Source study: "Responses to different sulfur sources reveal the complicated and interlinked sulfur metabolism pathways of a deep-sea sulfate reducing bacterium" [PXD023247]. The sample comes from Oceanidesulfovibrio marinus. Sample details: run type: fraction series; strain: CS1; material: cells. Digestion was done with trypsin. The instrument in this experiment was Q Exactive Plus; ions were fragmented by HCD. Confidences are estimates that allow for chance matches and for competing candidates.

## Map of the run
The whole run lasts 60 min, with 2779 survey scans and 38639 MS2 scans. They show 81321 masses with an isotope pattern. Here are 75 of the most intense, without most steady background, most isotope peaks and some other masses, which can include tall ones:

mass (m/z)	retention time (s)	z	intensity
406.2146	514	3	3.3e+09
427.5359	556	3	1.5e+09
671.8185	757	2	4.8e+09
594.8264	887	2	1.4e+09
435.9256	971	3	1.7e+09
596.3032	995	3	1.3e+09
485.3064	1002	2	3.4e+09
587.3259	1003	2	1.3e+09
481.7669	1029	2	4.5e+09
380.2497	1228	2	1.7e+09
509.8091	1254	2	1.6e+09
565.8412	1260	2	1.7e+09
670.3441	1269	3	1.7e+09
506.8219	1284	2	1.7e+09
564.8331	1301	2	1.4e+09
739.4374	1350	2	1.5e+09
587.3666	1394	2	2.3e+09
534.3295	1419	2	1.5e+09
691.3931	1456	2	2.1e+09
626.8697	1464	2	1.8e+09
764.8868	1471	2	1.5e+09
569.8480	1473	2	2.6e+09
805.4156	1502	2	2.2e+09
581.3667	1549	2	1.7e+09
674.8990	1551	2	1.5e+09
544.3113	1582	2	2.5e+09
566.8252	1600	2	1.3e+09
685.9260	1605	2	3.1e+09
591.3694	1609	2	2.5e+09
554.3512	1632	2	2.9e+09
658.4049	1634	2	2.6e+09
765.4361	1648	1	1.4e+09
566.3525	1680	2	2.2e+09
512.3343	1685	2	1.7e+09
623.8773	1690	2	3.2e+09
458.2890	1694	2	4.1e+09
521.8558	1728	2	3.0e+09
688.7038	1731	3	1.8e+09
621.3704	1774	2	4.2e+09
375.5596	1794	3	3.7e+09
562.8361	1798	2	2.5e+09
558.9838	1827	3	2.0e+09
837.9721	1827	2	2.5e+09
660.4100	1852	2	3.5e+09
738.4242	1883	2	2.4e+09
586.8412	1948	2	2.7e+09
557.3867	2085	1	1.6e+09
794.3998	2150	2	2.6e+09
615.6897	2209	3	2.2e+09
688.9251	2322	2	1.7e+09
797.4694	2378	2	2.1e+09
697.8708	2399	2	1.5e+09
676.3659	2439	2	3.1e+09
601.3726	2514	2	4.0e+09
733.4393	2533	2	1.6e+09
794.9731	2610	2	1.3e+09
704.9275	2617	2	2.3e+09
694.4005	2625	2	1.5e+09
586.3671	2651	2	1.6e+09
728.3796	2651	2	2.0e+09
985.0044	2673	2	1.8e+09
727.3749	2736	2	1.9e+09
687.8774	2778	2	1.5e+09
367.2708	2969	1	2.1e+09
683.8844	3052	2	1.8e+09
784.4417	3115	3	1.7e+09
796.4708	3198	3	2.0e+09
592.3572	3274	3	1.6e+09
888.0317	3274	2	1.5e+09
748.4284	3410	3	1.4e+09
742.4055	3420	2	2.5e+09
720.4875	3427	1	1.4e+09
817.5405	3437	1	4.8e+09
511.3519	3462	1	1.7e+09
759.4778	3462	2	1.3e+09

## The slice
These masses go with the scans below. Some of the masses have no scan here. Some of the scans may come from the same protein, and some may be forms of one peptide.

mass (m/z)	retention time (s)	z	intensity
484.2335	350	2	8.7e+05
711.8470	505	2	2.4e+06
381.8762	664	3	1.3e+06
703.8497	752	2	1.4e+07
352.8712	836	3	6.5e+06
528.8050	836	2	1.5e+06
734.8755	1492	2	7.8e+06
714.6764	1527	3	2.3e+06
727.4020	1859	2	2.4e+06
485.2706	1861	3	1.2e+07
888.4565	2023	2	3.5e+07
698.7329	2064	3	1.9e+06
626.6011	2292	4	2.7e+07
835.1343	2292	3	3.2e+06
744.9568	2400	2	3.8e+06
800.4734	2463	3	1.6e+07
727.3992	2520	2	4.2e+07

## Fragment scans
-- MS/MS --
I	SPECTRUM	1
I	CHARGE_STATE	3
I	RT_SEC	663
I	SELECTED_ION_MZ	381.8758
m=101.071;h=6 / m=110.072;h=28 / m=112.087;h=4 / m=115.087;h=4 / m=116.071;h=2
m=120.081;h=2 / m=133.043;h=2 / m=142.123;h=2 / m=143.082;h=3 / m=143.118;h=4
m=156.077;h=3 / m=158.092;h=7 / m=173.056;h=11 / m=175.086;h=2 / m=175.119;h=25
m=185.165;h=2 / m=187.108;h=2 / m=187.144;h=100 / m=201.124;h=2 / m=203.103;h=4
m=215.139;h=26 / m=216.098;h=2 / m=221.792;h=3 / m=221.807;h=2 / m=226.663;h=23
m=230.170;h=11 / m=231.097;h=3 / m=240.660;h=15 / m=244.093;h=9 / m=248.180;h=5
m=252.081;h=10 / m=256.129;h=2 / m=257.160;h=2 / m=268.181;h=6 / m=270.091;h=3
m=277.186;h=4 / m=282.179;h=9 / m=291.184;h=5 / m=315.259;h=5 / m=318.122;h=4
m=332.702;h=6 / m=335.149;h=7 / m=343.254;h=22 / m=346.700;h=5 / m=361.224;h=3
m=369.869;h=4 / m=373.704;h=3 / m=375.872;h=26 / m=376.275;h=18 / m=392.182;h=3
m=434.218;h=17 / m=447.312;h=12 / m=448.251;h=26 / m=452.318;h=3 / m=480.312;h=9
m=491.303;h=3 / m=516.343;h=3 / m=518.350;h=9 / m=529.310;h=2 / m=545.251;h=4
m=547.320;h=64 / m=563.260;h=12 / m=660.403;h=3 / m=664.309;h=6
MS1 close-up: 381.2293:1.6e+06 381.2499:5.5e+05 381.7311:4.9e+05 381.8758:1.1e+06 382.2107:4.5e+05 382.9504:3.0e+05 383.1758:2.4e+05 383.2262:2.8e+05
Proposed peptides:
1. (+229.16)-LHTEVC(+57.02)R: 0.99
Matched peaks:
| m/z | ion |
|---|---|
| 110.072 | imm H |
| 112.087 | imm R-NH3 |
| 133.043 | imm C(cam) |
| 158.092 | y1-NH3 |
| 175.119 | y1 |
| 230.170 | cleaved tag |
| 240.660 | b2 2+ |
| 282.179 | b3-H2O 2+ |
| 291.184 | b3 2+ |
| 315.259 | a1 |
| 318.122 | y2-NH3 |
| 335.149 | y2 |
| 343.254 | b1 |
| 346.700 | b4-H2O 2+ |
| 375.872 | p-H2O 3+ |
| 392.182 | y6-H2O 2+ |
| 434.218 | y3 |
| 452.318 | a2 |
| 480.312 | b2 |
| 545.251 | y4-H2O |
| 563.260 | y4 |
| 664.309 | y5 |

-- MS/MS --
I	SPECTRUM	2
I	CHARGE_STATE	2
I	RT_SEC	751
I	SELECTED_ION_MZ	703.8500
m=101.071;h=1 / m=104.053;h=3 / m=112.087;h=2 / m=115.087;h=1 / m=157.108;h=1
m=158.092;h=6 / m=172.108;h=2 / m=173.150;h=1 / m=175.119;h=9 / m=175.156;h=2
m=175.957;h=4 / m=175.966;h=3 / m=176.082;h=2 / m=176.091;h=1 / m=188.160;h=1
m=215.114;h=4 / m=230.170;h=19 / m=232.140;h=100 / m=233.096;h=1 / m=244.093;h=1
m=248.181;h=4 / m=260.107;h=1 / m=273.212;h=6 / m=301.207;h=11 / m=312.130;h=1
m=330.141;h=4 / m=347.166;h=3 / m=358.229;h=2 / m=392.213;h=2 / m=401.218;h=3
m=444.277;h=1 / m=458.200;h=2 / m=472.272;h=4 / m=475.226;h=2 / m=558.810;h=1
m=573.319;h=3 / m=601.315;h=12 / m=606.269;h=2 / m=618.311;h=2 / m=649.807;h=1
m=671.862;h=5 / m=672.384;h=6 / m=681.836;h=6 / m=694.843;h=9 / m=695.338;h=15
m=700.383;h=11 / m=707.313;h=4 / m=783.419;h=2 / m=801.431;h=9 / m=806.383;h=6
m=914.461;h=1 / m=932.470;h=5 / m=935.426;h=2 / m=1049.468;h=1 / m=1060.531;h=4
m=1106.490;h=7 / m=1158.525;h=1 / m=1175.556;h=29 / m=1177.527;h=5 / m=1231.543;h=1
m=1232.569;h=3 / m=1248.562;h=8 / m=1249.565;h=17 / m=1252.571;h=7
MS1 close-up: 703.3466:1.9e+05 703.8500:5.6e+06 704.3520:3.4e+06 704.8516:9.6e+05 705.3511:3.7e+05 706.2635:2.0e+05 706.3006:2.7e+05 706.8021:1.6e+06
Proposed peptides:
1. (+229.16)-AGNEVTMQDGR: 0.99
Matched peaks:
| m/z | ion |
|---|---|
| 101.071 | imm Q |
| 104.053 | imm M |
| 112.087 | imm R-NH3 |
| 157.108 | y1-H2O |
| 158.092 | y1-NH3 |
| 175.119 | y1 |
| 215.114 | y2-NH3 |
| 230.170 | cleaved tag |
| 232.140 | y2 |
| 233.096 | TM internal |
| 244.093 | NE internal |
| 260.107 | MQ internal |
| 273.212 | a1 |
| 301.207 | b1 |
| 330.141 | y3-NH3 |
| 347.166 | y3 |
| 358.229 | b2 |
| 444.277 | a3 |
| 458.200 | y4-NH3 |
| 472.272 | b3 |
| 475.226 | y4 |
| 573.319 | a4 |
| 601.315 | b4 |
| 606.269 | y5 |
| 672.384 | a5 |
| 694.843 | p-H2O 2+ |
| 695.338 | p-NH3 2+ |
| 700.383 | b5 |
| 707.313 | y6 |
| 783.419 | b6-H2O |
| 801.431 | b6 |
| 806.383 | y7 |
| 914.461 | b7-H2O |
| 932.470 | b7 |
| 935.426 | y8 |
| 1049.468 | y9 |
| 1060.531 | b8 |
| 1106.490 | y10 |
| 1158.525 | b9-NH3 |
| 1175.556 | b9 |
| 1232.569 | b10 |

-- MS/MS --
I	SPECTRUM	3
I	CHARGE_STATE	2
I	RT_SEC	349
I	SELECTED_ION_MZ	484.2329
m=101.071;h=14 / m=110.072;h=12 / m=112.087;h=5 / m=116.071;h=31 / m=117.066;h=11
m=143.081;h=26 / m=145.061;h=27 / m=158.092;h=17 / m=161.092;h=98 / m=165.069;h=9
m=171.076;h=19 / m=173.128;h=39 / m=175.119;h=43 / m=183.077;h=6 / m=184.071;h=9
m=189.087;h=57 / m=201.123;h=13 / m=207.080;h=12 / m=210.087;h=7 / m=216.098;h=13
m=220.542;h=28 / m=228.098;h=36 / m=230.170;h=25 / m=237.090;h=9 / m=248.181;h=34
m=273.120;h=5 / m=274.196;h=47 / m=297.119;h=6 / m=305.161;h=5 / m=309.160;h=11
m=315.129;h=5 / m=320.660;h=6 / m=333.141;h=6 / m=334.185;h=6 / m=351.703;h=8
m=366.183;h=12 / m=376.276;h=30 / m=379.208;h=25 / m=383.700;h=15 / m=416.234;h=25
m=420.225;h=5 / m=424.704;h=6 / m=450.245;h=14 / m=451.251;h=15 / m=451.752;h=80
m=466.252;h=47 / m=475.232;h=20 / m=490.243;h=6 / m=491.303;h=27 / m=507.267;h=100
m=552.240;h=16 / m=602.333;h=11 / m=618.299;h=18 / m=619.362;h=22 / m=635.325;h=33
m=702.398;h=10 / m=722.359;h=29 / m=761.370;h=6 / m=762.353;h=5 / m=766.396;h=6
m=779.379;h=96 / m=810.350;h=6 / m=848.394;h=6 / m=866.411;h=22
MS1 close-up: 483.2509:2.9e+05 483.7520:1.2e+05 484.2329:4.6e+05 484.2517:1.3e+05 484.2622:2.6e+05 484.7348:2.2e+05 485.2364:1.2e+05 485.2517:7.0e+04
Proposed peptides:
1. TSGSQGAGFR: 0.99
Matched peaks:
| m/z | ion |
|---|---|
| 101.071 | imm Q |
| 112.087 | imm R-NH3 |
| 117.066 | SG-CO internal |
| 145.061 | SG internal |
| 158.092 | y1-NH3 |
| 161.092 | a2 |
| 171.076 | b2-H2O |
| 175.119 | y1 |
| 189.087 | b2 |
| 216.098 | SQ internal |
| 228.098 | b3-H2O |
| 273.120 | GSQ internal |
| 305.161 | y2-NH3 |
| 315.129 | b4-H2O |
| 333.141 | b4 |
| 379.208 | y3 |
| 424.704 | y9-H2O 2+ |
| 450.245 | y4 |
| 475.232 | p-H2O 2+ |
| 490.243 | y5-NH3 |
| 507.267 | y5 |
| 618.299 | y6-NH3 |
| 635.325 | y6 |
| 722.359 | y7 |
| 761.370 | y8-H2O |
| 762.353 | y8-NH3 |
| 779.379 | y8 |
| 848.394 | y9-H2O |
| 866.411 | y9 |

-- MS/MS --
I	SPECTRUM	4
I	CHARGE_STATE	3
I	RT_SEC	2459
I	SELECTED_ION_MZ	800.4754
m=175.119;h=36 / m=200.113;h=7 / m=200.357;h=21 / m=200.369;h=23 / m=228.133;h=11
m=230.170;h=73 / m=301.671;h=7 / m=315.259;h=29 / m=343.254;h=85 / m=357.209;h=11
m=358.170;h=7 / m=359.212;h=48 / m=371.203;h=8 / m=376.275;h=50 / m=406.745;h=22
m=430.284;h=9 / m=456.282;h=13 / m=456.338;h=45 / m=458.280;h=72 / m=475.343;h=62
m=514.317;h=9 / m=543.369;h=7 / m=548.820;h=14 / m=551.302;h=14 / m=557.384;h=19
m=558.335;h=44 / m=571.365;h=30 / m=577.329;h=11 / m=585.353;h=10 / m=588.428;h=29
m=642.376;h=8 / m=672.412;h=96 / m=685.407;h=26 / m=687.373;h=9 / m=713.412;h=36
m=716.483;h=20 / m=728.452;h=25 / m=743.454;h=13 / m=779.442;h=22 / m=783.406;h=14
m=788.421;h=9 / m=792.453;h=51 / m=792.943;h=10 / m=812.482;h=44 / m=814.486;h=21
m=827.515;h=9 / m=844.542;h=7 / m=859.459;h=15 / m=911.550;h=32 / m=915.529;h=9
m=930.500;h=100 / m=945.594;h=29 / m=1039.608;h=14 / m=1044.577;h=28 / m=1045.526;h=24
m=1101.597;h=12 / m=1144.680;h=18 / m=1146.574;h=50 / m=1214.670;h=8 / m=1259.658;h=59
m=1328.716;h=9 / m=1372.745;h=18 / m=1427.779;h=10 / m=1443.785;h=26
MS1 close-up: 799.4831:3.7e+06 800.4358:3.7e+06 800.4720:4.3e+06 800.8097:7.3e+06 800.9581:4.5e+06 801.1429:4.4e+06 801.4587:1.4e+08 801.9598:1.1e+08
Proposed peptides:
1. (+229.16)-NVAAGAVVQGGSTITQQIVK(+229.16): 0.99
Matched peaks:
| m/z | ion |
|---|---|
| 228.133 | GAV internal |
| 230.170 | cleaved tag |
| 358.170 | TQQ internal |
| 376.275 | y1 |
| 475.343 | y2 |
| 514.317 | b3 |
| 571.365 | y8-H2O 2+ |
| 585.353 | b4 |
| 588.428 | y3 |
| 642.376 | b5 |
| 713.412 | b6 |
| 716.483 | y4 |
| 812.482 | b7 |
| 827.515 | y5-NH3 |
| 844.542 | y5 |
| 911.550 | b8 |
| 945.594 | y6 |
| 1039.608 | b9 |

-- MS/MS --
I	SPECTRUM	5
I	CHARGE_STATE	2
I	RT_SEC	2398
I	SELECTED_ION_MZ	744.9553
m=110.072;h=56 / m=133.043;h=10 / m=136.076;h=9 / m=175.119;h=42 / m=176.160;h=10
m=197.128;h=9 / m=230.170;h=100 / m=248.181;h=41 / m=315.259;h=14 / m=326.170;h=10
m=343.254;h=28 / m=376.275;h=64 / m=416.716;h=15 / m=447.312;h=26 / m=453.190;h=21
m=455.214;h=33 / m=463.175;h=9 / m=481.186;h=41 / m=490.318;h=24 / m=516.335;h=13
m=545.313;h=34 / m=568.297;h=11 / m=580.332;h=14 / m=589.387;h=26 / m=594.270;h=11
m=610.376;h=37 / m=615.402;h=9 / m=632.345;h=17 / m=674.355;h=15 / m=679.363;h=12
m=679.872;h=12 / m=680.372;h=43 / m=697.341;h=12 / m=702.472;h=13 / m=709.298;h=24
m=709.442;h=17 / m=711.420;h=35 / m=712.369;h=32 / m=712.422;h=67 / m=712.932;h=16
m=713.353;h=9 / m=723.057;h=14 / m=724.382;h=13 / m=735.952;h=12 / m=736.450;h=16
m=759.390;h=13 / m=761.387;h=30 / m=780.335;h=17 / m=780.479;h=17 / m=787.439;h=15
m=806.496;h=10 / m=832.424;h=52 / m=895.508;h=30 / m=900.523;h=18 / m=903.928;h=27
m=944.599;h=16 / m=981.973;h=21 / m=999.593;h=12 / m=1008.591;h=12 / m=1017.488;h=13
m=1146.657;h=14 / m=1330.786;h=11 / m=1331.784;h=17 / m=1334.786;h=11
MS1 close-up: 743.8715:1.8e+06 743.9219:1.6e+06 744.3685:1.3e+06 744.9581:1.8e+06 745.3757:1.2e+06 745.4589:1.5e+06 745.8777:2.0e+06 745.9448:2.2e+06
Proposed peptides:
1. (+229.16)-LSDELIVNK(+229.16): 0.99
Matched peaks:
| m/z | ion |
|---|---|
| 230.170 | cleaved tag |
| 315.259 | a1 |
| 343.254 | b1 |
| 376.275 | y1 |
| 490.318 | y2 |
| 545.313 | b3 |
| 589.387 | y3 |
| 674.355 | b4 |
| 702.472 | y4 |
| 735.952 | p-H2O 2+ |
| 736.450 | p-H2O 2+ isotope |
| 787.439 | b5 |
| 900.523 | b6 |
| 944.599 | y6 |
| 999.593 | b7 |
| 1146.657 | y8 |

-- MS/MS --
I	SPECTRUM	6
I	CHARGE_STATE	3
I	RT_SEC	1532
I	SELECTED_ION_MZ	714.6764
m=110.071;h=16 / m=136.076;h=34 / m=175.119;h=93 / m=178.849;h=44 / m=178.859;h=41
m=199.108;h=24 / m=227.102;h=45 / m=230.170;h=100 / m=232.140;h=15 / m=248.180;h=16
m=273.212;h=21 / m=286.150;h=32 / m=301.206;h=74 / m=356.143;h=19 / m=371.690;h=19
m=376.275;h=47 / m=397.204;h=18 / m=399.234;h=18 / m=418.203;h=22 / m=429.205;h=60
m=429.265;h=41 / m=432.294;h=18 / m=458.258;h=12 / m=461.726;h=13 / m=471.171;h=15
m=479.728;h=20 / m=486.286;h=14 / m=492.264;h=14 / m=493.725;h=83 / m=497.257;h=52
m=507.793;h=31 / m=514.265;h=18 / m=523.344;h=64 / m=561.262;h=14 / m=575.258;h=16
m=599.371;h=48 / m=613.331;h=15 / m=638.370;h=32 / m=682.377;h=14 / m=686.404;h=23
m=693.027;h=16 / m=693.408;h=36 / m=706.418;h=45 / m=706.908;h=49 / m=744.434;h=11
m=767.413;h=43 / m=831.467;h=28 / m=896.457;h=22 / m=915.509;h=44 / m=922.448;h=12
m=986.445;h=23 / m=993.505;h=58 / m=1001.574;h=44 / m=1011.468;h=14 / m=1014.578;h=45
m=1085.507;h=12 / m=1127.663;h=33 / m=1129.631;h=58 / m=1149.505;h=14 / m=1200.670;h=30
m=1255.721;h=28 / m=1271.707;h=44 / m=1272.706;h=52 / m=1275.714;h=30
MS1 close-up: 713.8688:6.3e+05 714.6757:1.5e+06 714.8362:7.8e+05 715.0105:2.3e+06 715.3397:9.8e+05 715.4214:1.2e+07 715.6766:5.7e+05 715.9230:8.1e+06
Proposed peptides:
1. (+229.16)-M(+15.99)HVEDEYPEEDFK(+229.16): 0.99
Matched peaks:
| m/z | ion |
|---|---|
| 110.071 | imm H |
| 136.076 | imm Y |
| 230.170 | cleaved tag |
| 356.143 | PEE internal |
| 371.690 | b4 2+ |
| 376.275 | y1 |
| 429.205 | b5 2+ |
| 471.171 | PEED internal |
| 493.725 | b6 2+ |
| 497.257 | y6 2+ |
| 514.265 | b2 |
| 523.344 | y2 |
| 575.258 | b7 2+ |
| 613.331 | b3 |
| 638.370 | y3 |
| 767.413 | y4 |
| 896.457 | y5 |
| 922.448 | b6-CH4SO |
| 986.445 | b6 |
| 993.505 | y6 |
| 1085.507 | b7-CH4SO |
| 1149.505 | b7 |
Probable second peptide in the scan: (+229.16)-AQGISTQVLQR, 2+, precursor 715.42. Ions: y1 175.119, b2 429.265, b3 486.286, b4 599.371, b5 686.404, y6 744.434, y7 831.467, b7 915.509, y9 1001.574, b8 1014.578, b9 1127.663, y10 1129.631, b10 1255.721

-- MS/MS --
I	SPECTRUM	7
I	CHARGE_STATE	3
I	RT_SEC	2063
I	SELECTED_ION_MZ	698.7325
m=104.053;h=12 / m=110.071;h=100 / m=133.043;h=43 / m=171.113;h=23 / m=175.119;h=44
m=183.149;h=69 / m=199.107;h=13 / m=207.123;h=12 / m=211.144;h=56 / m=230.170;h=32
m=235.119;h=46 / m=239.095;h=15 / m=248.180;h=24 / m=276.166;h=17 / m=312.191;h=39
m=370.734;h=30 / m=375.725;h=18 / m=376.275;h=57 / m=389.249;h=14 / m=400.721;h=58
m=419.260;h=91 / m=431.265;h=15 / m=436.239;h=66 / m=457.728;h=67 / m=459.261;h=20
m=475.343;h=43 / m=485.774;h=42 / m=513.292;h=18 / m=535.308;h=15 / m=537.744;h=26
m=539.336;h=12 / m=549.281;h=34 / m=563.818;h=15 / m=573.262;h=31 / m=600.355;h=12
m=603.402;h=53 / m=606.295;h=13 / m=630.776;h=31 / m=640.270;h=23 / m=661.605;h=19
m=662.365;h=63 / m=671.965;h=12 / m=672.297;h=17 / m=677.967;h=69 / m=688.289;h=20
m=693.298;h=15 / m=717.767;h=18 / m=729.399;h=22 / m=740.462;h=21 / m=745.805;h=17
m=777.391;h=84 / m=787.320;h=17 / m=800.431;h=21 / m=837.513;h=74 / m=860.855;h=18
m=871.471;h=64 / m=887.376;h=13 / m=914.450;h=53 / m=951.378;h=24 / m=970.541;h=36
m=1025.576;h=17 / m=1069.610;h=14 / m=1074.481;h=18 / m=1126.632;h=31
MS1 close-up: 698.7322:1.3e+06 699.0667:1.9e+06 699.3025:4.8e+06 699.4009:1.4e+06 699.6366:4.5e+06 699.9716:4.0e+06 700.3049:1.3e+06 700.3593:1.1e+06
Proposed peptides:
1. (+229.16)-EAVAEAAVVGMPHQVK(+229.16): 0.99
Matched peaks:
| m/z | ion |
|---|---|
| 104.053 | imm M |
| 110.071 | imm H |
| 230.170 | cleaved tag |
| 370.734 | y4 2+ |
| 376.275 | y1 |
| 419.260 | y5 2+ |
| 475.343 | y2 |
| 513.292 | y7 2+ |
| 600.355 | b4 |
| 603.402 | y3 |
| 729.399 | b5 |
| 740.462 | y4 |
| 800.431 | b6 |
| 837.513 | y5 |
| 871.471 | b7 |
| 970.541 | b8 |
| 1025.576 | y7 |
| 1069.610 | b9 |
| 1126.632 | b10 |

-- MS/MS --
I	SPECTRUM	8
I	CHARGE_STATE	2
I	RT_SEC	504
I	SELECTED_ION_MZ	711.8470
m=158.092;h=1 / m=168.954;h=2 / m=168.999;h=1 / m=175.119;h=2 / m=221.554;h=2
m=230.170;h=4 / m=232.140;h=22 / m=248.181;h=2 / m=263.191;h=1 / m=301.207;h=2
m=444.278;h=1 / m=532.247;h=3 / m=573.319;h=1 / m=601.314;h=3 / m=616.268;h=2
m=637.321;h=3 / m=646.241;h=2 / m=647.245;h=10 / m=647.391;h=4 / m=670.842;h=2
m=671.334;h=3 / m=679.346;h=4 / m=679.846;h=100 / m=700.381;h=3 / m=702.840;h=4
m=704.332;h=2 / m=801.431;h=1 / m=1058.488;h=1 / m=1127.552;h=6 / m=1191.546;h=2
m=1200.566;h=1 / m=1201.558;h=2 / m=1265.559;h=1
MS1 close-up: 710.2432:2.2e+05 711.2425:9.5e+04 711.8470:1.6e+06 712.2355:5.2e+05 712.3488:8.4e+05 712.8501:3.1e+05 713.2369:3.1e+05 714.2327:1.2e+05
Against scan 2, this peptide measures about 15.99 Da heavier. The peaks in common include that scan's b1, b4, b5, b6, y1 and y2. Moved by the same mass: that scan's b9 to 1191.546.
Proposed peptides:
1. (+229.16)-AGNEVTM(+15.99)QDGR: 0.99
Matched peaks:
| m/z | ion |
|---|---|
| 158.092 | y1-NH3 |
| 175.119 | y1 |
| 230.170 | cleaved tag |
| 232.140 | y2 |
| 301.207 | b1 |
| 444.278 | a3 |
| 573.319 | a4 |
| 601.314 | b4 |
| 679.846 | p-CH4SO 2+ |
| 700.381 | b5 |
| 702.840 | p-H2O 2+ |
| 801.431 | b6 |
| 1058.488 | y10-CH4SO |
| 1127.552 | b9-CH4SO |
| 1191.546 | b9 |

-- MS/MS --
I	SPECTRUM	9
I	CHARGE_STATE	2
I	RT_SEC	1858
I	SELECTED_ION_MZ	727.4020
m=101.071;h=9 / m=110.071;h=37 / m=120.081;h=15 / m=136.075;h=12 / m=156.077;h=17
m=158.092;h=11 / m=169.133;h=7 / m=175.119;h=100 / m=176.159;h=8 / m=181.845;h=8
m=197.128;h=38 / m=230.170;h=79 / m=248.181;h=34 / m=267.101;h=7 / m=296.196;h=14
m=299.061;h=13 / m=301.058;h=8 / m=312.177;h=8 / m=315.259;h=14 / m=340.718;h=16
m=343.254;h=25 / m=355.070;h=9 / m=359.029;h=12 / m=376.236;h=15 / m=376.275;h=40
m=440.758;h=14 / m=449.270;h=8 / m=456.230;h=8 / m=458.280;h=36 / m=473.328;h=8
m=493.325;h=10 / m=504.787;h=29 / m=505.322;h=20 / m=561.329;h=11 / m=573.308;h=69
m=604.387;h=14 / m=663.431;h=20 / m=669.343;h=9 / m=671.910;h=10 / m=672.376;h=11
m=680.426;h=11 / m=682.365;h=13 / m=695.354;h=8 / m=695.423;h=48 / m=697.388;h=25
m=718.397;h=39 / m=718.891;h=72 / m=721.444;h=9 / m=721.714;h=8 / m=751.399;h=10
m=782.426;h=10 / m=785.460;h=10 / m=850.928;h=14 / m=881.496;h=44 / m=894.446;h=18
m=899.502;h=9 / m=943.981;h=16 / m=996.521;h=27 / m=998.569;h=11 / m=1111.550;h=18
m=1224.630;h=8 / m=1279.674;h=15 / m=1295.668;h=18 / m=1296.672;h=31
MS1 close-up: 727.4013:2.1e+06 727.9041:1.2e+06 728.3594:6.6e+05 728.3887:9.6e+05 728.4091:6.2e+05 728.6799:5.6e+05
Proposed peptides:
1. (+229.16)-LDDVINVSGHR: 0.99
Matched peaks:
| m/z | ion |
|---|---|
| 110.071 | imm H |
| 158.092 | y1-NH3 |
| 175.119 | y1 |
| 230.170 | cleaved tag |
| 312.177 | y2 |
| 315.259 | a1 |
| 343.254 | b1 |
| 456.230 | y4 |
| 458.280 | b2 |
| 573.308 | b3 |
| 669.343 | y6 |
| 672.376 | b4 |
| 718.397 | p-H2O 2+ |
| 718.891 | p-NH3 2+ |
| 782.426 | y7 |
| 785.460 | b5 |
| 881.496 | y8 |
| 899.502 | b6 |
| 996.521 | y9 |
| 998.569 | b7 |
| 1111.550 | y10 |
| 1279.674 | b10 |

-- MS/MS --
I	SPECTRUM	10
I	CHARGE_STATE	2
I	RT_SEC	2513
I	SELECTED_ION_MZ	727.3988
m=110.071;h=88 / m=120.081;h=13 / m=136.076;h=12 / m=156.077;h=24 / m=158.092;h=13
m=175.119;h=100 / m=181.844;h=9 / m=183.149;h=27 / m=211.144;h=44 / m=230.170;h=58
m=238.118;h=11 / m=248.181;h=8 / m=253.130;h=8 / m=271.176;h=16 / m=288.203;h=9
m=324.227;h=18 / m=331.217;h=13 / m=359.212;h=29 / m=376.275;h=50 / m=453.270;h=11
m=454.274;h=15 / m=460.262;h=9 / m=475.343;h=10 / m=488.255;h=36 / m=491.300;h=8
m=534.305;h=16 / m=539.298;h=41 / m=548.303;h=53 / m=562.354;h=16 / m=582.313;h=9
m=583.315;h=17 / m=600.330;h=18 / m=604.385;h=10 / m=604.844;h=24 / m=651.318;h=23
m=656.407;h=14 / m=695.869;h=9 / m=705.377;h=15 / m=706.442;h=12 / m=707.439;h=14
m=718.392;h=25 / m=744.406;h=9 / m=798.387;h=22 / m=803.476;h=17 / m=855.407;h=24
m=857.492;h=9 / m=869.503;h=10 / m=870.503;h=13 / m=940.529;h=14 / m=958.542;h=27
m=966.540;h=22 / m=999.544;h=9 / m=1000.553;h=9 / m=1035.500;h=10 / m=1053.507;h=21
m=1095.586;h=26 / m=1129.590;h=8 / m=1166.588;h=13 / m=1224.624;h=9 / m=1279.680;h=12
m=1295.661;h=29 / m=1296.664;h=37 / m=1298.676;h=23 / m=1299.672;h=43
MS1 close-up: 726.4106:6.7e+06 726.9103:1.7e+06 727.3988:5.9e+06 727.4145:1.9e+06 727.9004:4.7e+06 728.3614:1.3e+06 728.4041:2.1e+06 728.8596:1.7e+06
Proposed peptides:
1. (+229.16)-EEYFGPTLLR: 0.99
Matched peaks:
| m/z | ion |
|---|---|
| 120.081 | imm F |
| 136.076 | imm Y |
| 158.092 | y1-NH3 |
| 175.119 | y1 |
| 230.170 | cleaved tag |
| 271.176 | y2-NH3 |
| 288.203 | y2 |
| 331.217 | a1 |
| 359.212 | b1 |
| 460.262 | a2 |
| 488.255 | b2 |
| 651.318 | b3 |
| 656.407 | y6 |
| 718.392 | p-H2O 2+ |
| 798.387 | b4 |
| 803.476 | y7 |
| 855.407 | b5 |
| 966.540 | y8 |
| 1035.500 | b7-H2O |
| 1053.507 | b7 |
| 1095.586 | y9 |
| 1166.588 | b8 |
| 1279.680 | b9 |

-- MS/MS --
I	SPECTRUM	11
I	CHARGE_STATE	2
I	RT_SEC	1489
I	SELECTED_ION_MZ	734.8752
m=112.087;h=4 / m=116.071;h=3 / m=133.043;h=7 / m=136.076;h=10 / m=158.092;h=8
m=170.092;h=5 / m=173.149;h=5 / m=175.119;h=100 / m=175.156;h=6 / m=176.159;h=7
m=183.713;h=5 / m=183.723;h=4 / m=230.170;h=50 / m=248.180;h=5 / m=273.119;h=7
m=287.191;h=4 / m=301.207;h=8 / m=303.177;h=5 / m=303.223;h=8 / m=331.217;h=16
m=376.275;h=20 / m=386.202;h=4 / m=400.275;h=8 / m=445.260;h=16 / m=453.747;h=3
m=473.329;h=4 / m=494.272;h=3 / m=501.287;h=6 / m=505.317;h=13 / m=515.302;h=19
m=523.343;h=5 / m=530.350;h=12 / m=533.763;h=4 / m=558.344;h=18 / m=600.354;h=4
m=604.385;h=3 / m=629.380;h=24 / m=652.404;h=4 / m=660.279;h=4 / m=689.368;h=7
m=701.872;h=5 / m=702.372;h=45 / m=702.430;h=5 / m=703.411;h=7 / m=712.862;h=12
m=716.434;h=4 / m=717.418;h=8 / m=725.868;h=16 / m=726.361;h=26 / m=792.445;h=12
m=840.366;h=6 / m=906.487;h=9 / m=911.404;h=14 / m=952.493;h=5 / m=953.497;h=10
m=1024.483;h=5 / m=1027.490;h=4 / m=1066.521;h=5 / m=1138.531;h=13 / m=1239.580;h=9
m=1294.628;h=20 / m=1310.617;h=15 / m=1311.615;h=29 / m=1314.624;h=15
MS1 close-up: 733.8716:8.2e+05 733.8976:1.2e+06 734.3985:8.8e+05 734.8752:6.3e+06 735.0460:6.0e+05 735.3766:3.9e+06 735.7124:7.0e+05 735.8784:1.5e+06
Proposed peptides:
1. (+229.16)-TNIAYNC(+57.02)LDR: 0.99
Matched peaks:
| m/z | ion |
|---|---|
| 112.087 | imm R-NH3 |
| 133.043 | imm C(cam) |
| 136.076 | imm Y |
| 158.092 | y1-NH3 |
| 175.119 | y1 |
| 230.170 | cleaved tag |
| 273.119 | y2-NH3 |
| 303.223 | a1 |
| 331.217 | b1 |
| 386.202 | y3-NH3 |
| 445.260 | b2 |
| 530.350 | a3 |
| 558.344 | b3 |
| 629.380 | b4 |
| 660.279 | y5-NH3 |
| 725.868 | p-H2O 2+ |
| 726.361 | p-NH3 2+ |
| 792.445 | b5 |
| 840.366 | y6 |
| 906.487 | b6 |
| 911.404 | y7 |
| 1024.483 | y8 |
| 1066.521 | b7 |
| 1138.531 | y9 |
| 1294.628 | b9 |

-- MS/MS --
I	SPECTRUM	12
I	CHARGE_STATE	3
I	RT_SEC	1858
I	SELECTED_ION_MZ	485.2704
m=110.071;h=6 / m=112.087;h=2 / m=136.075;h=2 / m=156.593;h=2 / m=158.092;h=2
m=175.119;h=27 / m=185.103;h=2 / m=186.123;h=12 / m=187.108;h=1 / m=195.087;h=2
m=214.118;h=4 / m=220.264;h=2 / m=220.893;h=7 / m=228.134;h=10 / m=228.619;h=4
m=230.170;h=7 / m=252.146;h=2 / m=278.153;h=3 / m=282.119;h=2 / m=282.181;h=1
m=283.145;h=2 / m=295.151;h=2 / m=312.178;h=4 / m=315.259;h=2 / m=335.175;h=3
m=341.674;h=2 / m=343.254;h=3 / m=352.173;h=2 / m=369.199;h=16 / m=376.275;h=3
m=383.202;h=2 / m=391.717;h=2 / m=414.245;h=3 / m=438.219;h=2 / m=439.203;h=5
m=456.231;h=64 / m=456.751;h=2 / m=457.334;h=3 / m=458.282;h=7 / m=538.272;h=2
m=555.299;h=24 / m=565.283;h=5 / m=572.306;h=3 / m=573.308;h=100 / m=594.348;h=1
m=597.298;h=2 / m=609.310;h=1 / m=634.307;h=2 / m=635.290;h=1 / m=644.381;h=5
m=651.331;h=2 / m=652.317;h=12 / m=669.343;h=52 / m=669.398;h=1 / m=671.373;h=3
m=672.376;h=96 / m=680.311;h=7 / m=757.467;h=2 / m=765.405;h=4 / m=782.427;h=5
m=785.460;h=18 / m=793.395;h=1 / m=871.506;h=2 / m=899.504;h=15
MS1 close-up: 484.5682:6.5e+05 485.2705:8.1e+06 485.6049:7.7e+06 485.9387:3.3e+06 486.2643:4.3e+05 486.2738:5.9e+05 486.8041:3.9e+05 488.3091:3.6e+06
The same neutral mass as scan 9, in a different charge state and at about the same time. Shared peaks include that scan's b4, b5, b6, y1, y2, y4, y6 and y7.
Proposed peptides:
1. (+229.16)-LDDVINVSGHR: 0.99
Matched peaks:
| m/z | ion |
|---|---|
| 110.071 | imm H |
| 112.087 | imm R-NH3 |
| 156.593 | y2 2+ |
| 158.092 | y1-NH3 |
| 175.119 | y1 |
| 185.103 | y3 2+ |
| 186.123 | NV-CO internal |
| 187.108 | VS internal |
| 195.087 | GH internal |
| 214.118 | NV internal |
| 228.134 | IN internal |
| 228.619 | y4 2+ |
| 230.170 | cleaved tag |
| 278.153 | y5 2+ |
| 282.119 | SGH internal |
| 295.151 | y2-NH3 |
| 312.178 | y2 |
| 315.259 | a1 |
| 335.175 | y6 2+ |
| 343.254 | b1 |
| 352.173 | y3-NH3 |
| 369.199 | y3 |
| 383.202 | y7-NH3 2+ |
| 391.717 | y7 2+ |
| 438.219 | y4-H2O |
| 439.203 | y4-NH3 |
| 456.231 | y4 |
| 458.282 | b2 |
| 538.272 | y5-NH3 |
| 555.299 | y5 |
| 573.308 | b3 |
| 644.381 | a4 |
| 651.331 | y6-H2O |
| 652.317 | y6-NH3 |
| 669.343 | y6 |
| 672.376 | b4 |
| 757.467 | a5 |
| 765.405 | y7-NH3 |
| 782.427 | y7 |
| 785.460 | b5 |
| 871.506 | a6 |
| 899.504 | b6 |

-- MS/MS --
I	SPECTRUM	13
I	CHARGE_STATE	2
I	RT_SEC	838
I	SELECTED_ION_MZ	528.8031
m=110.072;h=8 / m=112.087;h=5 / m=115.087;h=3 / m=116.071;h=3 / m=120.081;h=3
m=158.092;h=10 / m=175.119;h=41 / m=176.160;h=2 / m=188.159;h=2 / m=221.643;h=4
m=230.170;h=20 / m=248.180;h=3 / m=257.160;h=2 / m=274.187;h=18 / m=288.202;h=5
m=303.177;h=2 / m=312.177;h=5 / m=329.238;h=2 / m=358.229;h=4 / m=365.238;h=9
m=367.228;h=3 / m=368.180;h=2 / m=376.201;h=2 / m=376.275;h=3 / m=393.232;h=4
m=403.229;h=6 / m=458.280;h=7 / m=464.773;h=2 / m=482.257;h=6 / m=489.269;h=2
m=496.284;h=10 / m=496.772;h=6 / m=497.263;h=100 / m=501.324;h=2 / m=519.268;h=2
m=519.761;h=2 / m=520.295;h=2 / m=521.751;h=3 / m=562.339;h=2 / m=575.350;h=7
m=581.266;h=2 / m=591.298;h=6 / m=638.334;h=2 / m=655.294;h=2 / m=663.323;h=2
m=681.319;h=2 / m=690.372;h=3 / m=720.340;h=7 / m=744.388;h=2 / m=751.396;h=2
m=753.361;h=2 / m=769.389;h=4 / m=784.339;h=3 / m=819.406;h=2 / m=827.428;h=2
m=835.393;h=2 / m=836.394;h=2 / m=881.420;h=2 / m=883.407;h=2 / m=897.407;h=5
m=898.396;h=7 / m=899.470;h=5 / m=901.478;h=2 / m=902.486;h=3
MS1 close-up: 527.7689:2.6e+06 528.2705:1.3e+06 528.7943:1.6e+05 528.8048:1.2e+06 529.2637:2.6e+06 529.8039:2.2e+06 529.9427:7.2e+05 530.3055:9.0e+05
Proposed peptides:
1. (+229.16)-HDLSSLR: 0.95
Matched peaks:
| m/z | ion |
|---|---|
| 110.072 | imm H |
| 112.087 | imm R-NH3 |
| 158.092 | y1-NH3 |
| 175.119 | y1 |
| 230.170 | cleaved tag |
| 288.202 | y2 |
| 367.228 | b1 |
| 376.201 | b5-H2O 2+ |
| 482.257 | b2 |
| 520.295 | p-NH3 2+ |
| 575.350 | y5 |
| 690.372 | y6 |
| 751.396 | b5-H2O |
| 769.389 | b5 |

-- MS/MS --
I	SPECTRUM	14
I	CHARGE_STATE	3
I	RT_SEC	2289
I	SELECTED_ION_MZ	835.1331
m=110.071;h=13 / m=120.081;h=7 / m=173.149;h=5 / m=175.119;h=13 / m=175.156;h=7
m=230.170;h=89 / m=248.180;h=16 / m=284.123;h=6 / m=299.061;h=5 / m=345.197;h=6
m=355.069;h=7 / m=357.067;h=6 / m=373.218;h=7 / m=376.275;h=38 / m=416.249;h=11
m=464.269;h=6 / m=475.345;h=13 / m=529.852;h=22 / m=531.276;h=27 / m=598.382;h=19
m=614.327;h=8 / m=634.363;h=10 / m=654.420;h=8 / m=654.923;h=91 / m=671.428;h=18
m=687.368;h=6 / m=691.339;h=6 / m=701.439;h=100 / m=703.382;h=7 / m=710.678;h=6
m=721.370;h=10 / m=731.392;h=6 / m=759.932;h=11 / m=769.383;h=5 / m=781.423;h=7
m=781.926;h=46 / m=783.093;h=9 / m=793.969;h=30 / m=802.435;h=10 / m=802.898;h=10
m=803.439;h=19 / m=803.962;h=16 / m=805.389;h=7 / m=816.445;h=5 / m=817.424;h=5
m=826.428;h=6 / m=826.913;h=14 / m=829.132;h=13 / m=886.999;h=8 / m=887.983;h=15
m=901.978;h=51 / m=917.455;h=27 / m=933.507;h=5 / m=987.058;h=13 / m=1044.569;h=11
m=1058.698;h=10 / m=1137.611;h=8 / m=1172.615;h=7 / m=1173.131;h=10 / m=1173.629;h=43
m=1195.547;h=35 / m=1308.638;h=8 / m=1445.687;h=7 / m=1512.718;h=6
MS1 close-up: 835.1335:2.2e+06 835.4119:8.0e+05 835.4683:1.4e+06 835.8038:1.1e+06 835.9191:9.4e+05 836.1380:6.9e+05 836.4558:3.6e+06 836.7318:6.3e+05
Proposed peptides:
1. (+229.16)-WDTVADYDLHK(+229.16)PEVK(+229.16): 0.99
Matched peaks:
| m/z | ion |
|---|---|
| 110.071 | imm H |
| 230.170 | cleaved tag |
| 376.275 | y1 |
| 416.249 | b1 |
| 475.345 | y2 |
| 529.852 | y5 2+ |
| 531.276 | b2 |
| 598.382 | y6 2+ |
| 654.923 | y7 2+ |
| 701.439 | y4 |
| 731.392 | b4 |
| 793.969 | y9 2+ |
| 802.435 | b5 |
| 829.132 | p-H2O 3+ |
| 886.999 | y11 2+ |
| 901.978 | b11 2+ |
| 917.455 | b6 |
| 987.058 | y13 2+ |
| 1044.569 | y14 2+ |
| 1058.698 | y5 |
| 1195.547 | b8 |
| 1308.638 | b9 |
| 1445.687 | b10 |

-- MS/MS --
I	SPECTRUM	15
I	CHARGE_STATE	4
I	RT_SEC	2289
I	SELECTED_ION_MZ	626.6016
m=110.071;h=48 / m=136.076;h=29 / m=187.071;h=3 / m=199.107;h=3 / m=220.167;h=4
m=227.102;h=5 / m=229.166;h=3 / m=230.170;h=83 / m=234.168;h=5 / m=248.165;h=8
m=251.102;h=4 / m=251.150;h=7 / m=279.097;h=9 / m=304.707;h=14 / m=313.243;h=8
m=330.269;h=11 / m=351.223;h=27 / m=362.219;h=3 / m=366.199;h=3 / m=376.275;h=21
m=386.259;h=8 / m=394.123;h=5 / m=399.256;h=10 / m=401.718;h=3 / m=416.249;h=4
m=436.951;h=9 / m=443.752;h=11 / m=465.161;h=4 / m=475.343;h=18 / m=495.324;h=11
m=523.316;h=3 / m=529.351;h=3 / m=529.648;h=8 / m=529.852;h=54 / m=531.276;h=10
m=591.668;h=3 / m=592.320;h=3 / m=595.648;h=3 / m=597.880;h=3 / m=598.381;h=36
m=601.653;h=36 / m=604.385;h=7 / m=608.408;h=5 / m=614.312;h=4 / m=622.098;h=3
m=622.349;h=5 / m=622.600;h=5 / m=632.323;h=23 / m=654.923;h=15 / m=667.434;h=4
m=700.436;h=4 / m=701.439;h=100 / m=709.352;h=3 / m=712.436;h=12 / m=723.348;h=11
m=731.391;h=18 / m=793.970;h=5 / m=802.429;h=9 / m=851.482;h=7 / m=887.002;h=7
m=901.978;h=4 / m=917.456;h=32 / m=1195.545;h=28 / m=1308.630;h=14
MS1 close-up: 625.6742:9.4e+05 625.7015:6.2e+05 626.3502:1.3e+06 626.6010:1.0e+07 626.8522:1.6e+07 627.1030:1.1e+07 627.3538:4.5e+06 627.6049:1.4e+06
Same neutral mass as scan 14, at another charge and at about the same time. The peaks in common include that scan's y1, y2, y4, y5 2+, y6 2+, y7 2+, y9 2+ and y11 2+.
Proposed peptides:
1. (+229.16)-WDTVADYDLHK(+229.16)PEVK(+229.16): 0.99
Matched peaks:
| m/z | ion |
|---|---|
| 110.071 | imm H |
| 136.076 | imm Y |
| 187.071 | AD internal |
| 199.107 | PE-CO internal |
| 227.102 | PE internal |
| 230.170 | cleaved tag |
| 251.102 | DY-CO internal |
| 251.150 | LH internal |
| 279.097 | DY internal |
| 351.223 | y4 2+ |
| 376.275 | y1 |
| 394.123 | DYD internal |
| 399.256 | y6 3+ |
| 416.249 | b1 |
| 436.951 | y7 3+ |
| 465.161 | ADYD internal |
| 475.343 | y2 |
| 495.324 | HK(+229.16) internal |
| 529.648 | y9 3+ |
| 529.852 | y5 2+ |
| 531.276 | b2 |
| 591.668 | y11 3+ |
| 598.381 | y6 2+ |
| 601.653 | b11 3+ |
| 604.385 | y3 |
| 608.408 | LHK(+229.16) internal |
| 614.312 | b3-H2O |
| 622.098 | p-H2O 4+ |
| 622.349 | p-NH3 4+ |
| 622.600 | p-NH3 4+ isotope |
| 632.323 | b3 |
| 654.923 | y7 2+ |
| 701.439 | y4 |
| 712.436 | y8 2+ |
| 723.348 | b10 2+ |
| 731.391 | b4 |
| 793.970 | y9 2+ |
| 802.429 | b5 |
| 851.482 | y10 2+ |
| 887.002 | y11 2+ |
| 901.978 | b11 2+ |
| 917.456 | b6 |
| 1195.545 | b8 |
| 1308.630 | b9 |

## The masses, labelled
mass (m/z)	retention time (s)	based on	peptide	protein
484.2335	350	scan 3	TSGSQGAGFR	Na(+)/H(+) antiporter subunit D (A0ABX6NBI7)
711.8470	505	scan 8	(+229.16)-AGNEVTM(+15.99)QDGR	acs
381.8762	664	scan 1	(+229.16)-LHTEVC(+57.02)R	acs
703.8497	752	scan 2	(+229.16)-AGNEVTMQDGR	acs
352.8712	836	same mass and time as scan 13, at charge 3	(+229.16)-HDLSSLR	acs
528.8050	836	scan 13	(+229.16)-HDLSSLR	acs
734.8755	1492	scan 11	(+229.16)-TNIAYNC(+57.02)LDR	acs
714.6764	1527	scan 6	(+229.16)-M(+15.99)HVEDEYPEEDFK(+229.16)	Penicillin-binding protein 1A (A0A6P1ZJ69)
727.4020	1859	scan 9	(+229.16)-LDDVINVSGHR	acs
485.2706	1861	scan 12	(+229.16)-LDDVINVSGHR	acs
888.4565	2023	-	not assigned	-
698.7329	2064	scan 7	(+229.16)-EAVAEAAVVGMPHQVK(+229.16)	acs
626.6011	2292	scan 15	(+229.16)-WDTVADYDLHK(+229.16)PEVK(+229.16)	acs
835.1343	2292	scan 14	(+229.16)-WDTVADYDLHK(+229.16)PEVK(+229.16)	acs
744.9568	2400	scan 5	(+229.16)-LSDELIVNK(+229.16)	Na(+)/H(+) antiporter subunit D (A0ABX6NBI7)
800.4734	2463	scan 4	(+229.16)-NVAAGAVVQGGSTITQQIVK(+229.16)	Penicillin-binding protein 1A (A0A6P1ZJ69)
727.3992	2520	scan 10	(+229.16)-EEYFGPTLLR	Penicillin-binding protein 1A (A0A6P1ZJ69)

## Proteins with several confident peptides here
- Scans 1, 2, 7, 8, 9, 11, 12, 13, 14 and 15: 7 peptides of Acetyl-coenzyme A synthetase (acs, A0ABX6NI47). These scans cover residues 63-77, 84-93, 123-129, 231-241, 385-391, 526-536 and 550-565 of its 663 residues.
- Scans 3 and 5: 2 peptides of Na(+)/H(+) antiporter subunit D (E8L03_01100, A0ABX6NBI7). These scans cover residues 137-146 and 511-519 of its 591 residues.
- Scans 4, 6 and 10: 3 peptides of Penicillin-binding protein 1A (DQK91_03505, A0A6P1ZJ69). These scans cover residues 117-136, 571-580 and 761-773 of its 831 residues.